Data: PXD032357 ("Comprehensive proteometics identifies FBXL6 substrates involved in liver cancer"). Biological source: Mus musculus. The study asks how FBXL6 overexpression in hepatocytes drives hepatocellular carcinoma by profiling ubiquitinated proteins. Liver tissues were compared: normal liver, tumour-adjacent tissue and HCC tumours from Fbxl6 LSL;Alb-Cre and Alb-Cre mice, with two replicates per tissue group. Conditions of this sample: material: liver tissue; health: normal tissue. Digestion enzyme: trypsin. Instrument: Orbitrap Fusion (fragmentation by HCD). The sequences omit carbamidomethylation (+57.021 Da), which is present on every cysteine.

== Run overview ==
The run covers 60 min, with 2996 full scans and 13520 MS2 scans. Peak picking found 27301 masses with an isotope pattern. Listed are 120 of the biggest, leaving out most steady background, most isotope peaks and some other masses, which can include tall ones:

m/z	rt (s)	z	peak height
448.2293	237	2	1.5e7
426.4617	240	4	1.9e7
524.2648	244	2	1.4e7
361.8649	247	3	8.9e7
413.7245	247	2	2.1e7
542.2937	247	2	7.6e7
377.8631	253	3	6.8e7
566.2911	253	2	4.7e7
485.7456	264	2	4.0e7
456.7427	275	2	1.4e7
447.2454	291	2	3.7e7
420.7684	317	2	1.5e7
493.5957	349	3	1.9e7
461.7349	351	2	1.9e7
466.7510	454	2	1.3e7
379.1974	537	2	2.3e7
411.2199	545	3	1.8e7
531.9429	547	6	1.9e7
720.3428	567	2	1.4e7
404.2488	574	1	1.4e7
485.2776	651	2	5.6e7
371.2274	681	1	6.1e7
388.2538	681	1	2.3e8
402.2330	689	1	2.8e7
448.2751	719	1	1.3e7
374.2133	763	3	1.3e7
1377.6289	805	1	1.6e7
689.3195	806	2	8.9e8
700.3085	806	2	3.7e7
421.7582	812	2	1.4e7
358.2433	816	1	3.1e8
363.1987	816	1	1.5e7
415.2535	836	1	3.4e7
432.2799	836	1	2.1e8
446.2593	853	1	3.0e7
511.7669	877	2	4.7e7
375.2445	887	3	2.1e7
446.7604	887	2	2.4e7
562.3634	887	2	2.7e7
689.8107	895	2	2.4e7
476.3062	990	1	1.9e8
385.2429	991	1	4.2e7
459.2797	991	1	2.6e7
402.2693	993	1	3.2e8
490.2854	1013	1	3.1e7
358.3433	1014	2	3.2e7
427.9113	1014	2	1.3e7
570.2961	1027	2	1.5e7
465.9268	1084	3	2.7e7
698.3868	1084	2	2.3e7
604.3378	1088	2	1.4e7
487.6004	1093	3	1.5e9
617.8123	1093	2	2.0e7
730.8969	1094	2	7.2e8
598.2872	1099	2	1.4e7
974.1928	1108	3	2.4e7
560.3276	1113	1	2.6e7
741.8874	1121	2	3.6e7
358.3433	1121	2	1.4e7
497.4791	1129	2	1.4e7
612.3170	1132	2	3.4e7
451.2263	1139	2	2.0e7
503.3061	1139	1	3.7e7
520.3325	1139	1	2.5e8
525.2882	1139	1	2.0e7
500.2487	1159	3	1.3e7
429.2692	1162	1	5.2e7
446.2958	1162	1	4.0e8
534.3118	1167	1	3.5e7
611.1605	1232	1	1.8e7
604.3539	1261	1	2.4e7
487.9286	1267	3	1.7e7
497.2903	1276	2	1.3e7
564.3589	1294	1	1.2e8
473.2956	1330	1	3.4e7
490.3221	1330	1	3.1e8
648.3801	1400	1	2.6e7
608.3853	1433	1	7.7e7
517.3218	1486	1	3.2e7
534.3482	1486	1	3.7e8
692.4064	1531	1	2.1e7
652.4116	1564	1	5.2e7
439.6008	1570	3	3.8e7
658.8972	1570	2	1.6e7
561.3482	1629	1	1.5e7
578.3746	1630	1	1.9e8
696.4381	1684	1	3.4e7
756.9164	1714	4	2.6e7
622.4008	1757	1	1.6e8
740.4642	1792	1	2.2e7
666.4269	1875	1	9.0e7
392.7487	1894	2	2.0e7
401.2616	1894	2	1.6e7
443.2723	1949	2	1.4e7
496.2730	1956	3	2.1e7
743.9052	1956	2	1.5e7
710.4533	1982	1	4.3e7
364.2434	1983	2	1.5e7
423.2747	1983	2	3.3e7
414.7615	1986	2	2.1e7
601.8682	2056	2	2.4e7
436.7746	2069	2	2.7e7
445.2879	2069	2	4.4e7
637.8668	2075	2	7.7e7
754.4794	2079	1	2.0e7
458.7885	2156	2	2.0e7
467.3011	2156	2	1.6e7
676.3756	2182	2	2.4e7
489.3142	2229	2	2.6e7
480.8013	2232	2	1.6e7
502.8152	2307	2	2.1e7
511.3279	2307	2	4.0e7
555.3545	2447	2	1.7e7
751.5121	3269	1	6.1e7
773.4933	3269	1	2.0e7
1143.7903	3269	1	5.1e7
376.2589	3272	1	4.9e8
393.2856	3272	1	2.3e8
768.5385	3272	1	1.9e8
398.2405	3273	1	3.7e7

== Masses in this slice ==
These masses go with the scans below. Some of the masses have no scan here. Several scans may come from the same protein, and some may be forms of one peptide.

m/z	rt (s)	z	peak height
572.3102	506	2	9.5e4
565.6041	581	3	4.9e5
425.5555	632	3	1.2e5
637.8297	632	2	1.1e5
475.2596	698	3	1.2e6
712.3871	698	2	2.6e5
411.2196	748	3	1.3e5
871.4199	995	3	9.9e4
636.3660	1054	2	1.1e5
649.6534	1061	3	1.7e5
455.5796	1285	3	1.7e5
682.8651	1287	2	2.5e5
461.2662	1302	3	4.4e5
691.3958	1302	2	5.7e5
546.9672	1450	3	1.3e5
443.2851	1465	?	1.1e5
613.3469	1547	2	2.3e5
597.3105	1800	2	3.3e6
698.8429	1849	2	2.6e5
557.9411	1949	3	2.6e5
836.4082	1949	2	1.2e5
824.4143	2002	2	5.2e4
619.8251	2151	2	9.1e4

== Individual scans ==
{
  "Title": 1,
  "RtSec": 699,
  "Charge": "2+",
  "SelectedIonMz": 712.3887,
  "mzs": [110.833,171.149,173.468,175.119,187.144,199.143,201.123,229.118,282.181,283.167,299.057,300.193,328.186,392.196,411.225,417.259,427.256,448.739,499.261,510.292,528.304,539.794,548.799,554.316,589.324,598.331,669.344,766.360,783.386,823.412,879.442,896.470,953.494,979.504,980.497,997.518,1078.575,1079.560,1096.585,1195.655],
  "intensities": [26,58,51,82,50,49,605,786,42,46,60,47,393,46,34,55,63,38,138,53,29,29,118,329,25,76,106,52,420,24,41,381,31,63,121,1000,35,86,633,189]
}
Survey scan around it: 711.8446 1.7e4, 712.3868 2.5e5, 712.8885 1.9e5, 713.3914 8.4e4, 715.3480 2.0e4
Annotated peaks: 175.119 y(1) | 417.259 y(2) | 554.316 y(3) | 669.344 y(4) | 783.386 y(5) | 392.196 y(5)^2+ | 896.470 y(6) | 448.739 y(6)^2+ | 997.518 y(7) | 499.261 y(7)^2+ | 1096.585 y(8) | 548.799 y(8)^2+ | 1195.655 y(9) | 598.331 y(9)^2+ | 229.118 b(2) | 328.186 b(3) | 427.256 b(4) | 528.304 b(5) | 766.360 y(5)-NH3 | 879.442 y(6)-NH3 | 979.504 y(7)-H2O | 980.497 y(7)-NH3 | 1078.575 y(8)-H2O | 1079.560 y(8)-NH3 | 539.794 y(8)-H2O^2+ | 589.324 y(9)-H2O^2+ | 510.292 b(5)-H2O | 201.123 a(2) | 300.193 a(3) | 171.149 VV-CO internal | 199.143 VV internal
Possible identities:
  DIVVTINDHK[GG]R (prob. 99%)
From: Receptor-type tyrosine-protein phosphatase C (Ptprc, P06800)

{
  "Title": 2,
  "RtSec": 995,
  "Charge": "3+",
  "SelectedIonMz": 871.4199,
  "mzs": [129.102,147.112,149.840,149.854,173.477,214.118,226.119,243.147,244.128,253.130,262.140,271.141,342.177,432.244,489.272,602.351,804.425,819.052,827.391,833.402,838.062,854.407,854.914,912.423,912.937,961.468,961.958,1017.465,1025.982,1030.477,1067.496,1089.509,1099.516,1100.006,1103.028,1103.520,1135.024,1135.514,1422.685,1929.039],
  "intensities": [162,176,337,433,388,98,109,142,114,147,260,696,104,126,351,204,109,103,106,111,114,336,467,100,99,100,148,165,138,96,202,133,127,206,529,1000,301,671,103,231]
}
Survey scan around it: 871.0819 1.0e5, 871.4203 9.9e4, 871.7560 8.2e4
Annotated peaks: 147.112 y(1) | 262.140 y(2) | 432.244 y(4) | 489.272 y(5) | 602.351 y(6) | 804.425 y(8) | 1422.685 y(13) | 854.407 y(15)^2+ | 961.468 y(17)^2+ | 1025.982 y(18)^2+ | 1099.516 y(19)^2+ | 1135.024 y(20)^2+ | 129.102 y(1)-H2O | 244.128 y(2)-H2O | 1017.465 y(18)-NH3^2+ | 1103.028 y(20)-CH4SO^2+ | 854.914 y(15)^2+ iso1
Possible identities:
  VK[GG]AM[Oxidation]EVDERPTEQYSDIGGLDK picked at isotope +2 (prob. 99%)
From: 26S proteasome regulatory subunit 6A (Psmc3, O88685)

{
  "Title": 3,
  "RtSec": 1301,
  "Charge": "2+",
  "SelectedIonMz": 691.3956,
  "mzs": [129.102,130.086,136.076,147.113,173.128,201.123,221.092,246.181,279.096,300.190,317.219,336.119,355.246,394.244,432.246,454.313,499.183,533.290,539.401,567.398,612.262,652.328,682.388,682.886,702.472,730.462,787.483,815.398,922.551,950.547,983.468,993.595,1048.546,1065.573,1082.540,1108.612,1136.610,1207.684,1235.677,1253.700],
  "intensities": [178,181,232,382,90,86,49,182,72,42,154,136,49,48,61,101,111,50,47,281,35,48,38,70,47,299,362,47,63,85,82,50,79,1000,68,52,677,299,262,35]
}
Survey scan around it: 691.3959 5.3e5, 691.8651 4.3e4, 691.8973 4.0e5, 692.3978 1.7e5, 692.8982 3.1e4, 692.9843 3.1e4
Annotated peaks: 147.113 y(1) | 246.181 y(2) | 317.219 y(3) | 432.246 y(4) | 652.328 y(6) | 815.398 y(7) | 355.246 b(3) | 454.313 b(4) | 567.398 b(5) | 730.462 b(6) | 787.483 b(7) | 394.244 b(7)^2+ | 950.547 b(8) | 1065.573 b(9) | 533.290 b(9)^2+ | 1136.610 b(10) | 1235.677 b(11) | 129.102 y(1)-H2O | 130.086 y(1)-NH3 | 300.190 y(3)-NH3 | 1108.612 y(10)-H2O | 1048.546 b(9)-NH3 | 539.401 a(5) | 922.551 a(8) | 1207.684 a(11) | 682.388 precursor-H2O^2+ | 682.886 precursor-NH3^2+ | 221.092 YG internal | 279.096 YD internal | 336.119 GYD internal | 499.183 YGYD internal | 136.076 immonium Y
Possible identities:
  RVVVLYGYDAVK (prob. 99%)
From: Cytochrome P450 2A12 (Cyp2a12, P56593)

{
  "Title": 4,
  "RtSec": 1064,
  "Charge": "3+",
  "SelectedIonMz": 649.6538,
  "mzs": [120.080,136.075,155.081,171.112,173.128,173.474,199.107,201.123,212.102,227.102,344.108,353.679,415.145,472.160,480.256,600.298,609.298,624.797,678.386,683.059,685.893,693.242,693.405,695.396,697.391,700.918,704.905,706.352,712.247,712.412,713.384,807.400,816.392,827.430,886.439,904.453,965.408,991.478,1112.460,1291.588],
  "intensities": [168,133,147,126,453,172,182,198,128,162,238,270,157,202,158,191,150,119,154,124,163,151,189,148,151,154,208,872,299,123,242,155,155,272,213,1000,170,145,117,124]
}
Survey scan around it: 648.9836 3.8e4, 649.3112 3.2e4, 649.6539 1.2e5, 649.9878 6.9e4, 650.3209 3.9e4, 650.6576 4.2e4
Annotated peaks: 480.256 y(4) | 609.298 y(5) | 706.352 y(6) | 353.679 y(6)^2+ | 807.400 y(7) | 904.453 y(8) | 991.478 y(9) | 600.298 b(4) | 713.384 b(5) | 827.430 b(6) | 886.439 y(8)-H2O | 171.112 PT-CO internal | 199.107 PT internal | 227.102 PE internal | 120.080 immonium F
Possible identities:
  K[GG]LEDINESPTPEGFTR (prob. 99%)
From: Cytochrome P450 2A12 (Cyp2a12, P56593)

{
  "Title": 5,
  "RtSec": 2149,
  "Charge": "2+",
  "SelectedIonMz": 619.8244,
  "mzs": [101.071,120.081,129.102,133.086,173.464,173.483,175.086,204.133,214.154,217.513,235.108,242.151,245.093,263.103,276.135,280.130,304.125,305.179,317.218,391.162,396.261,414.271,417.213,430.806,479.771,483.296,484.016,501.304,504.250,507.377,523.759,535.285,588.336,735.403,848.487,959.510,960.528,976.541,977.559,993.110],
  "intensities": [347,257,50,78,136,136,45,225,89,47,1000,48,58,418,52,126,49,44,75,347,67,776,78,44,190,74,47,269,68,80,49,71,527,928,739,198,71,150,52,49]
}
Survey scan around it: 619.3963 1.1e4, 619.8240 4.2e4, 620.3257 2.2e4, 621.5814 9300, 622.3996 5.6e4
Annotated peaks: 204.133 y(2) | 317.218 y(3) | 414.271 y(4) | 501.304 y(5) | 588.336 y(6) | 735.403 y(7) | 848.487 y(8) | 976.541 y(9) | 263.103 b(2) | 391.162 b(3) | 504.250 b(4) | 129.102 y(1)-H2O | 396.261 y(4)-H2O | 483.296 y(5)-H2O | 242.151 y(5)-H2O^2+ | 479.771 y(9)-H2O^2+ | 245.093 b(2)-H2O | 235.108 a(2) | 276.135 FQ internal | 101.071 immonium Q | 120.081 immonium F
Possible identities:
  DFQLFSSPLGK (prob. 99%)
From: Serotransferrin (Tf, Q921I1)

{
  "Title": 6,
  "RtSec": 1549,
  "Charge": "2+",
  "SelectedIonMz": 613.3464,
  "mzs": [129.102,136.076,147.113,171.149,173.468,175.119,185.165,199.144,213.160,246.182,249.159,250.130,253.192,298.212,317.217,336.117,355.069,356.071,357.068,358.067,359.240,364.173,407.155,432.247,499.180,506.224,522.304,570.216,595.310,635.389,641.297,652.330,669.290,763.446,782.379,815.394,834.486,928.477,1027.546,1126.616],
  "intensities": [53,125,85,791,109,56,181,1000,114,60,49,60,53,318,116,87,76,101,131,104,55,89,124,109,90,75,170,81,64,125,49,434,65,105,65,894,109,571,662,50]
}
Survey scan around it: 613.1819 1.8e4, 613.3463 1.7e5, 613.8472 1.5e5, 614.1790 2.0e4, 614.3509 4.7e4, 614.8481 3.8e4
Against scan 3, the neutral mass is about 156.10 Da lighter. Recurring here: scan 3's y(1), y(2), y(3), y(4), y(6) and y(7). Moved by the same mass: that scan's b(3) to 199.144 (b(2) here), b(4) to 298.212 (b(3) here).
Annotated peaks: 147.113 y(1) | 246.182 y(2) | 317.217 y(3) | 432.247 y(4) | 595.310 y(5) | 652.330 y(6) | 815.394 y(7) | 928.477 y(8) | 1027.546 y(9) | 1126.616 y(10) | 199.144 b(2) | 298.212 b(3) | 129.102 y(1)-H2O | 171.149 a(2) | 185.165 VL-CO internal | 213.160 VL internal | 336.117 GYD internal | 407.155 GYDA internal | 499.180 YGYD internal | 136.076 immonium Y
Possible identities:
  VVVLYGYDAVK (prob. 99%)
From: Cytochrome P450 2A12 (Cyp2a12, P56593)

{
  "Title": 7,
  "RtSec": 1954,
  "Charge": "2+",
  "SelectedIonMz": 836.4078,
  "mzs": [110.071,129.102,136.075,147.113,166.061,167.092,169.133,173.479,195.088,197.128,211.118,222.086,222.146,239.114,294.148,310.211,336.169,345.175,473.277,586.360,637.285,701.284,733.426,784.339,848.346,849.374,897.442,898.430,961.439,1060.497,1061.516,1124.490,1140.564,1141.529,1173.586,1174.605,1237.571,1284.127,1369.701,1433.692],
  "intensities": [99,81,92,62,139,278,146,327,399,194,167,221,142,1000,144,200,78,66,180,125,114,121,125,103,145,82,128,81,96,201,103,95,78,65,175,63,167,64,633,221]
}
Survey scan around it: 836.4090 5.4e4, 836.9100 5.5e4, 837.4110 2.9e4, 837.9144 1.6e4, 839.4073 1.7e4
Annotated peaks: 147.113 y(1) | 294.148 y(2) | 701.284 y(5) | 848.346 y(6) | 961.439 y(7) | 1124.490 y(8) | 1237.571 y(9) | 1433.692 y(11) | 239.114 b(2) | 336.169 b(3) | 129.102 y(1)-H2O | 345.175 y(3)-CH4SO | 637.285 y(5)-CH4SO | 1060.497 y(8)-CH4SO | 1173.586 y(9)-CH4SO | 1369.701 y(11)-CH4SO | 211.118 a(2) | 310.211 PVL internal | 473.277 PVLY internal | 586.360 PVLYL internal | 733.426 PVLYLF internal | 110.071 immonium H | 136.075 immonium Y
Possible identities:
  THPVLYLFYEDM[Oxidation]K (prob. 99%)
From: Sulfotransferase 1A1 (Sult1a1, P52840)

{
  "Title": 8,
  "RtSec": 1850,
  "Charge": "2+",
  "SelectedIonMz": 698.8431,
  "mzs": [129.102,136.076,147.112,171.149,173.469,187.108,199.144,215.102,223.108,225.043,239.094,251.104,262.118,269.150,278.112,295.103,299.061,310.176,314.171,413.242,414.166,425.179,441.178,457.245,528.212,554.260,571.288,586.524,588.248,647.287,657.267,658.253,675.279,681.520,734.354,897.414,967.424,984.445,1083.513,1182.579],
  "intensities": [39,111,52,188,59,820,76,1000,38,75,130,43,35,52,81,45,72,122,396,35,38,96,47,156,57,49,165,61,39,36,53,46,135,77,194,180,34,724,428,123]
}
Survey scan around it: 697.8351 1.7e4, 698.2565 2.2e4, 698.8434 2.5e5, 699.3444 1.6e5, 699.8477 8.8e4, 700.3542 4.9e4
Annotated peaks: 147.112 y(1) | 310.176 y(2) | 457.245 y(3) | 571.288 y(4) | 734.354 y(5) | 897.414 y(6) | 984.445 y(7) | 1083.513 y(8) | 1182.579 y(9) | 215.102 b(2) | 314.171 b(3) | 413.242 b(4) | 129.102 y(1)-H2O | 554.260 y(4)-NH3 | 967.424 y(7)-NH3 | 187.108 a(2) | 171.149 VV-CO internal | 199.144 VV internal | 223.108 SY-CO internal | 251.104 SY internal | 262.118 NF internal | 278.112 YN internal | 414.166 SYY internal | 425.179 YNF internal | 441.178 YYN internal | 528.212 SYYN internal | 588.248 YYNF internal | 136.076 immonium Y
Possible identities:
  DVVVSYYNFYK (prob. 99%)
From: Sulfotransferase 1A1 (Sult1a1, P52840)

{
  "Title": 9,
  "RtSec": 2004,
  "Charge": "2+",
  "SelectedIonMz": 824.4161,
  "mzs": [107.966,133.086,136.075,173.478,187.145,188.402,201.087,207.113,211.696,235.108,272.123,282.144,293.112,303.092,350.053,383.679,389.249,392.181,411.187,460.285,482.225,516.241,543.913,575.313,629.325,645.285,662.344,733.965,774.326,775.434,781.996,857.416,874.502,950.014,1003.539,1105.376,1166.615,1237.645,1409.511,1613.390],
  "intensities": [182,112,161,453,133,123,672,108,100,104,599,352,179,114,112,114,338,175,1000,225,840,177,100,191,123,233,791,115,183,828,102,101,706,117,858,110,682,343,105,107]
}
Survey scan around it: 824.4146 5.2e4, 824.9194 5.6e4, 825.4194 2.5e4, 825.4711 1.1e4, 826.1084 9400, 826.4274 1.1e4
Annotated peaks: 389.249 y(2) | 460.285 y(3) | 575.313 y(4) | 662.344 y(5) | 775.434 y(6) | 874.502 y(7) | 1003.539 y(8) | 1166.615 y(9) | 1237.645 y(10) | 282.144 b(3) | 411.187 b(4) | 482.225 b(5) | 645.285 b(6) | 774.326 b(7) | 201.087 AE internal | 207.113 AY-CO internal | 235.108 AY internal | 272.123 AEA internal | 293.112 YE internal | 392.181 YEV internal | 516.241 SDAK[GG] internal | 136.075 immonium Y
Possible identities:
  [Gln->pyro-Glu]-QVAEAYEVLSDAK[GG]K (prob. 95%)
From: Isoform B of DnaJ homolog subfamily B member 6 (Dnajb6, O54946-2) (or a close relative)

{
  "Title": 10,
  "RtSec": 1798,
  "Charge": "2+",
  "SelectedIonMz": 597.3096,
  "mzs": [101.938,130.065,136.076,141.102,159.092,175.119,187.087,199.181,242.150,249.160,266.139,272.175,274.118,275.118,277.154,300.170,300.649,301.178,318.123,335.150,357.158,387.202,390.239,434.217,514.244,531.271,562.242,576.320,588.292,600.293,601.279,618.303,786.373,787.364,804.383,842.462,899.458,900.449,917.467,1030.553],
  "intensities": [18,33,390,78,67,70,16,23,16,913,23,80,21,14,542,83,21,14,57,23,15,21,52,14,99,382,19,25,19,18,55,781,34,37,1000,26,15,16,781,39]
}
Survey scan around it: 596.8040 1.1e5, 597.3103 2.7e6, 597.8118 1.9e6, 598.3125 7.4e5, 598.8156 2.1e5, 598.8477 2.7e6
Annotated peaks: 175.119 y(1) | 335.150 y(2) | 434.217 y(3) | 531.271 y(4) | 266.139 y(4)^2+ | 618.303 y(5) | 804.383 y(6) | 917.467 y(7) | 1030.553 y(8) | 277.154 b(2) | 390.239 b(3) | 576.320 b(4) | 318.123 y(2)-NH3 | 514.244 y(4)-NH3 | 600.293 y(5)-H2O | 601.279 y(5)-NH3 | 300.649 y(5)-H2O^2+ | 786.373 y(6)-H2O | 787.364 y(6)-NH3 | 899.458 y(7)-H2O | 249.160 a(2) | 272.175 IW-CO internal | 274.118 WS internal | 300.170 IW internal | 357.158 PVC internal | 387.202 IWS internal | 136.076 immonium Y | 159.092 immonium W
Possible identities:
  YIIWSPVCR (prob. 99%)
From: Glutathione peroxidase 1 (Gpx1, P11352)

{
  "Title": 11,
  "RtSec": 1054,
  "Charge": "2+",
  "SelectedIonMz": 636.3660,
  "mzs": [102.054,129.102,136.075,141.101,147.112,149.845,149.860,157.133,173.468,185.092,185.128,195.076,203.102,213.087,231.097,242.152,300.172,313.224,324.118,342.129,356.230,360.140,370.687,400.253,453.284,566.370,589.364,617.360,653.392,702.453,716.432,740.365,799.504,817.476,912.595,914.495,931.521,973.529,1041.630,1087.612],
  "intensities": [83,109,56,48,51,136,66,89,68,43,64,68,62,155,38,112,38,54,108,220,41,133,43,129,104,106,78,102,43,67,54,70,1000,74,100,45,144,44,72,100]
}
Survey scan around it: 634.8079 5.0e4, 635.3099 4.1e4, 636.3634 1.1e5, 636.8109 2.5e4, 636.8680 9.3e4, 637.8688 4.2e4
Annotated peaks: 147.112 y(1) | 589.364 y(4) | 702.453 y(5) | 799.504 y(6) | 400.253 y(6)^2+ | 912.595 y(7) | 1041.630 y(8) | 231.097 b(2) | 360.140 b(3) | 129.102 y(1)-H2O | 213.087 b(2)-H2O | 342.129 b(3)-H2O | 102.054 a(1) | 203.102 a(2) | 356.230 LK[GG] internal | 453.284 PLK[GG] internal | 566.370 IPLK[GG] internal
Possible identities:
  ETEIPLK[GG]LSK (prob. 98%)
From: Cytochrome P450 3A13 (Cyp3a13, Q64464)

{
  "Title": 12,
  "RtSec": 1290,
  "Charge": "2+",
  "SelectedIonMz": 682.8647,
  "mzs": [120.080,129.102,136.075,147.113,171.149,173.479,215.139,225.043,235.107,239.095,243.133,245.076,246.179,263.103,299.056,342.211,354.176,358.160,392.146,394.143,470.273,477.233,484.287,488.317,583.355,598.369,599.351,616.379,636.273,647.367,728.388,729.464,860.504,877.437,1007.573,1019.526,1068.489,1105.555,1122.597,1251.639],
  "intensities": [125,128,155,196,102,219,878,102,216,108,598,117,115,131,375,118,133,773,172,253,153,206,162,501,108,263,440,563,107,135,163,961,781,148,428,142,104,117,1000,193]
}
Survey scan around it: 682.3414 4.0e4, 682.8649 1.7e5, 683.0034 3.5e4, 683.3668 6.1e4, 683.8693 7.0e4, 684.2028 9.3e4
Annotated peaks: 147.113 y(1) | 246.179 y(2) | 488.317 y(3) | 616.379 y(4) | 729.464 y(5) | 860.504 y(6) | 1007.573 y(7) | 1122.597 y(8) | 1251.639 y(9) | 243.133 b(2) | 358.160 b(3) | 636.273 b(5) | 129.102 y(1)-H2O | 598.369 y(4)-H2O | 599.351 y(4)-NH3 | 1105.555 y(8)-NH3 | 215.139 a(2) | 235.107 DF-CO internal | 245.076 ED internal | 263.103 DF internal | 342.211 K[GG]V internal | 392.146 EDF internal | 394.143 DFM internal | 470.273 QK[GG]V internal | 484.287 IQK[GG] internal | 583.355 IQK[GG]V internal | 120.080 immonium F
Possible identities:
  LEDFMIQK[GG]VK (prob. 99%)
From: Cytochrome P450 2A12 (Cyp2a12, P56593)

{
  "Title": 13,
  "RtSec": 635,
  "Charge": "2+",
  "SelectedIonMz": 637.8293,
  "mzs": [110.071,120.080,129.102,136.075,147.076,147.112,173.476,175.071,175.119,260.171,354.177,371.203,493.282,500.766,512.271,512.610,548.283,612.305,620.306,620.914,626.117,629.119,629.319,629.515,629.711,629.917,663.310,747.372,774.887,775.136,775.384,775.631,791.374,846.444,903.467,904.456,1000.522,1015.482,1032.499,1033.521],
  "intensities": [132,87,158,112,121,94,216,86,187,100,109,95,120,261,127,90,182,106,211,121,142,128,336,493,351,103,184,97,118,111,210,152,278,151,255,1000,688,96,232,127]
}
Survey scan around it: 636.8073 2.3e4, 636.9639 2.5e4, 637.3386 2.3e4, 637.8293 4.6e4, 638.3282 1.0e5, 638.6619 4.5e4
Annotated peaks: 175.119 y(1) | 548.283 y(4) | 663.310 y(5) | 791.374 y(6) | 904.456 y(7) | 1032.499 y(8) | 371.203 b(2) | 1015.482 y(8)-NH3 | 354.177 b(2)-NH3 | 629.319 precursor-NH3^2+
Possible identities:
  K[GG]QLQDEMLR (prob. 99%)
From: Prelamin-A/C (Lmna, P48678)

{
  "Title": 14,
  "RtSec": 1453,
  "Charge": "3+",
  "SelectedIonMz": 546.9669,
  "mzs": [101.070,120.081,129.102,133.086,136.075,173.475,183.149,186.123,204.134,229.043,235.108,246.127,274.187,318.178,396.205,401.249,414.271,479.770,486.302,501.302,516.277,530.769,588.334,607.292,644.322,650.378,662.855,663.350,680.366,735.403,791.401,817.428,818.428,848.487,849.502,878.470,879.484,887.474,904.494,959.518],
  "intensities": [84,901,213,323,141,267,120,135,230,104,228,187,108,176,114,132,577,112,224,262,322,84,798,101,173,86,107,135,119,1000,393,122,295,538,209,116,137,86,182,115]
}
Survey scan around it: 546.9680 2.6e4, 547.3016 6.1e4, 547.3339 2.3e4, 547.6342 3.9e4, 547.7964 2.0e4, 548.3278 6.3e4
Against scan 5, the neutral mass is about 400.24 Da heavier. The peaks in common include that scan's y(2), y(4), y(5), y(6), y(7) and y(8). Shifted by that mass: scan 5's b(2) to 663.350 (b(6) here), b(3) to 791.401 (b(7) here), b(4) to 904.494 (b(8) here).
Annotated peaks: 204.134 y(2) | 414.271 y(4) | 501.302 y(5) | 588.334 y(6) | 735.403 y(7) | 848.487 y(8) | 186.123 b(2) | 401.249 b(4) | 516.277 b(5) | 663.350 b(6) | 791.401 b(7) | 396.205 b(7)^2+ | 904.494 b(8) | 129.102 y(1)-H2O | 959.518 y(9)-NH3 | 479.770 y(9)-H2O^2+ | 235.108 FS internal | 101.070 immonium Q | 120.081 immonium F
Possible identities:
  GKSKDFQLFSSPLGK (prob. 99%)
From: Serotransferrin (Tf, Q921I1)

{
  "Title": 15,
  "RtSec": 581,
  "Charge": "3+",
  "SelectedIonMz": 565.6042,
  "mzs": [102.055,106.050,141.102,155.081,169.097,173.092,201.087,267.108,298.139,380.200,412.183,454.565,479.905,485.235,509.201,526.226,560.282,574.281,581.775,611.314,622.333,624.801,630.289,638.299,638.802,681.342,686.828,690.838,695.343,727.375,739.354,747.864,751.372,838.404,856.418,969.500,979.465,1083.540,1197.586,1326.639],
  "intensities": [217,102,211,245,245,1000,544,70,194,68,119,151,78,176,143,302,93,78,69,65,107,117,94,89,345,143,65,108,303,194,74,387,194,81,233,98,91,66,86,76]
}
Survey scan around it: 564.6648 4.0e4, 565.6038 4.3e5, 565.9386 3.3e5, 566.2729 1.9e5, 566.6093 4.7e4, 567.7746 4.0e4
Annotated peaks: 106.050 y(1) | 485.235 y(4) | 727.375 y(5) | 856.418 y(6) | 969.500 y(7) | 1083.540 y(8) | 1197.586 y(9) | 1326.639 y(10) | 747.864 y(12)^2+ | 201.087 b(2) | 298.139 b(3) | 838.404 y(6)-H2O | 739.354 y(12)-NH3^2+ | 173.092 a(2) | 141.102 PA-CO internal | 169.097 PA internal | 267.108 HE internal | 412.183 PAEN internal | 526.226 PAENN internal | 622.333 LEK[GG]H internal | 102.055 immonium E
Possible identities:
  AEPAENNLEK[GG]HELS (prob. 99%)
From: Aquaporin-9 (Aqp9, Q9JJJ3)

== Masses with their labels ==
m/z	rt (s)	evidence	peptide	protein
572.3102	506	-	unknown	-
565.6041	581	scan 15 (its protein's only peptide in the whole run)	AEPAENNLEK[GG]HELS	Aqp9 (rests on one peptide)
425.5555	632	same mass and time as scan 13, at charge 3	K[GG]QLQDEMLR	Lmna
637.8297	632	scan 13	K[GG]QLQDEMLR	Lmna
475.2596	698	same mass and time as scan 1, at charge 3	DIVVTINDHK[GG]R	Ptprc
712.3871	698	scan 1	DIVVTINDHK[GG]R	Ptprc
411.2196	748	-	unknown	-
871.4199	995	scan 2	VK[GG]AM[Oxidation]EVDERPTEQYSDIGGLDK picked at isotope +2	Psmc3
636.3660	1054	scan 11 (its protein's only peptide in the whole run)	ETEIPLK[GG]LSK	Cyp3a13 (rests on one peptide)
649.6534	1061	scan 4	K[GG]LEDINESPTPEGFTR	Cyp2a12
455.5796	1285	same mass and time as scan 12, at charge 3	LEDFMIQK[GG]VK	Cyp2a12
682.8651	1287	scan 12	LEDFMIQK[GG]VK	Cyp2a12
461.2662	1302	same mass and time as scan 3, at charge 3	RVVVLYGYDAVK	Cyp2a12
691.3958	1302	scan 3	RVVVLYGYDAVK	Cyp2a12
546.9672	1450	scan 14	GKSKDFQLFSSPLGK	Tf
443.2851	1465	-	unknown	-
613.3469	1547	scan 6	VVVLYGYDAVK	Cyp2a12
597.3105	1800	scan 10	YIIWSPVCR	Gpx1
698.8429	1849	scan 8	DVVVSYYNFYK	Sult1a1
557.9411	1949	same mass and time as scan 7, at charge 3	THPVLYLFYEDM[Oxidation]K	Sult1a1
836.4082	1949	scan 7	THPVLYLFYEDM[Oxidation]K	Sult1a1
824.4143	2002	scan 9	[Gln->pyro-Glu]-QVAEAYEVLSDAK[GG]K	Dnajb6 (or a close relative)
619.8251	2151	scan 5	DFQLFSSPLGK	Tf

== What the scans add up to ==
- Scans 3, 4, 6 and 12: 4 peptides of Cytochrome P450 2A12 (Cyp2a12, P56593). These scans cover residues 76-87, 243-252 and 465-480 of its 492 residues.
- Scans 5 and 14: 2 peptides of Serotransferrin (Tf, Q921I1). These scans cover residues 296-310 of its 697 residues.
- Scans 7 and 8: 2 peptides of Sulfotransferase 1A1 (Sult1a1, P52840). These scans cover residues 130-140 and 181-193 of its 291 residues.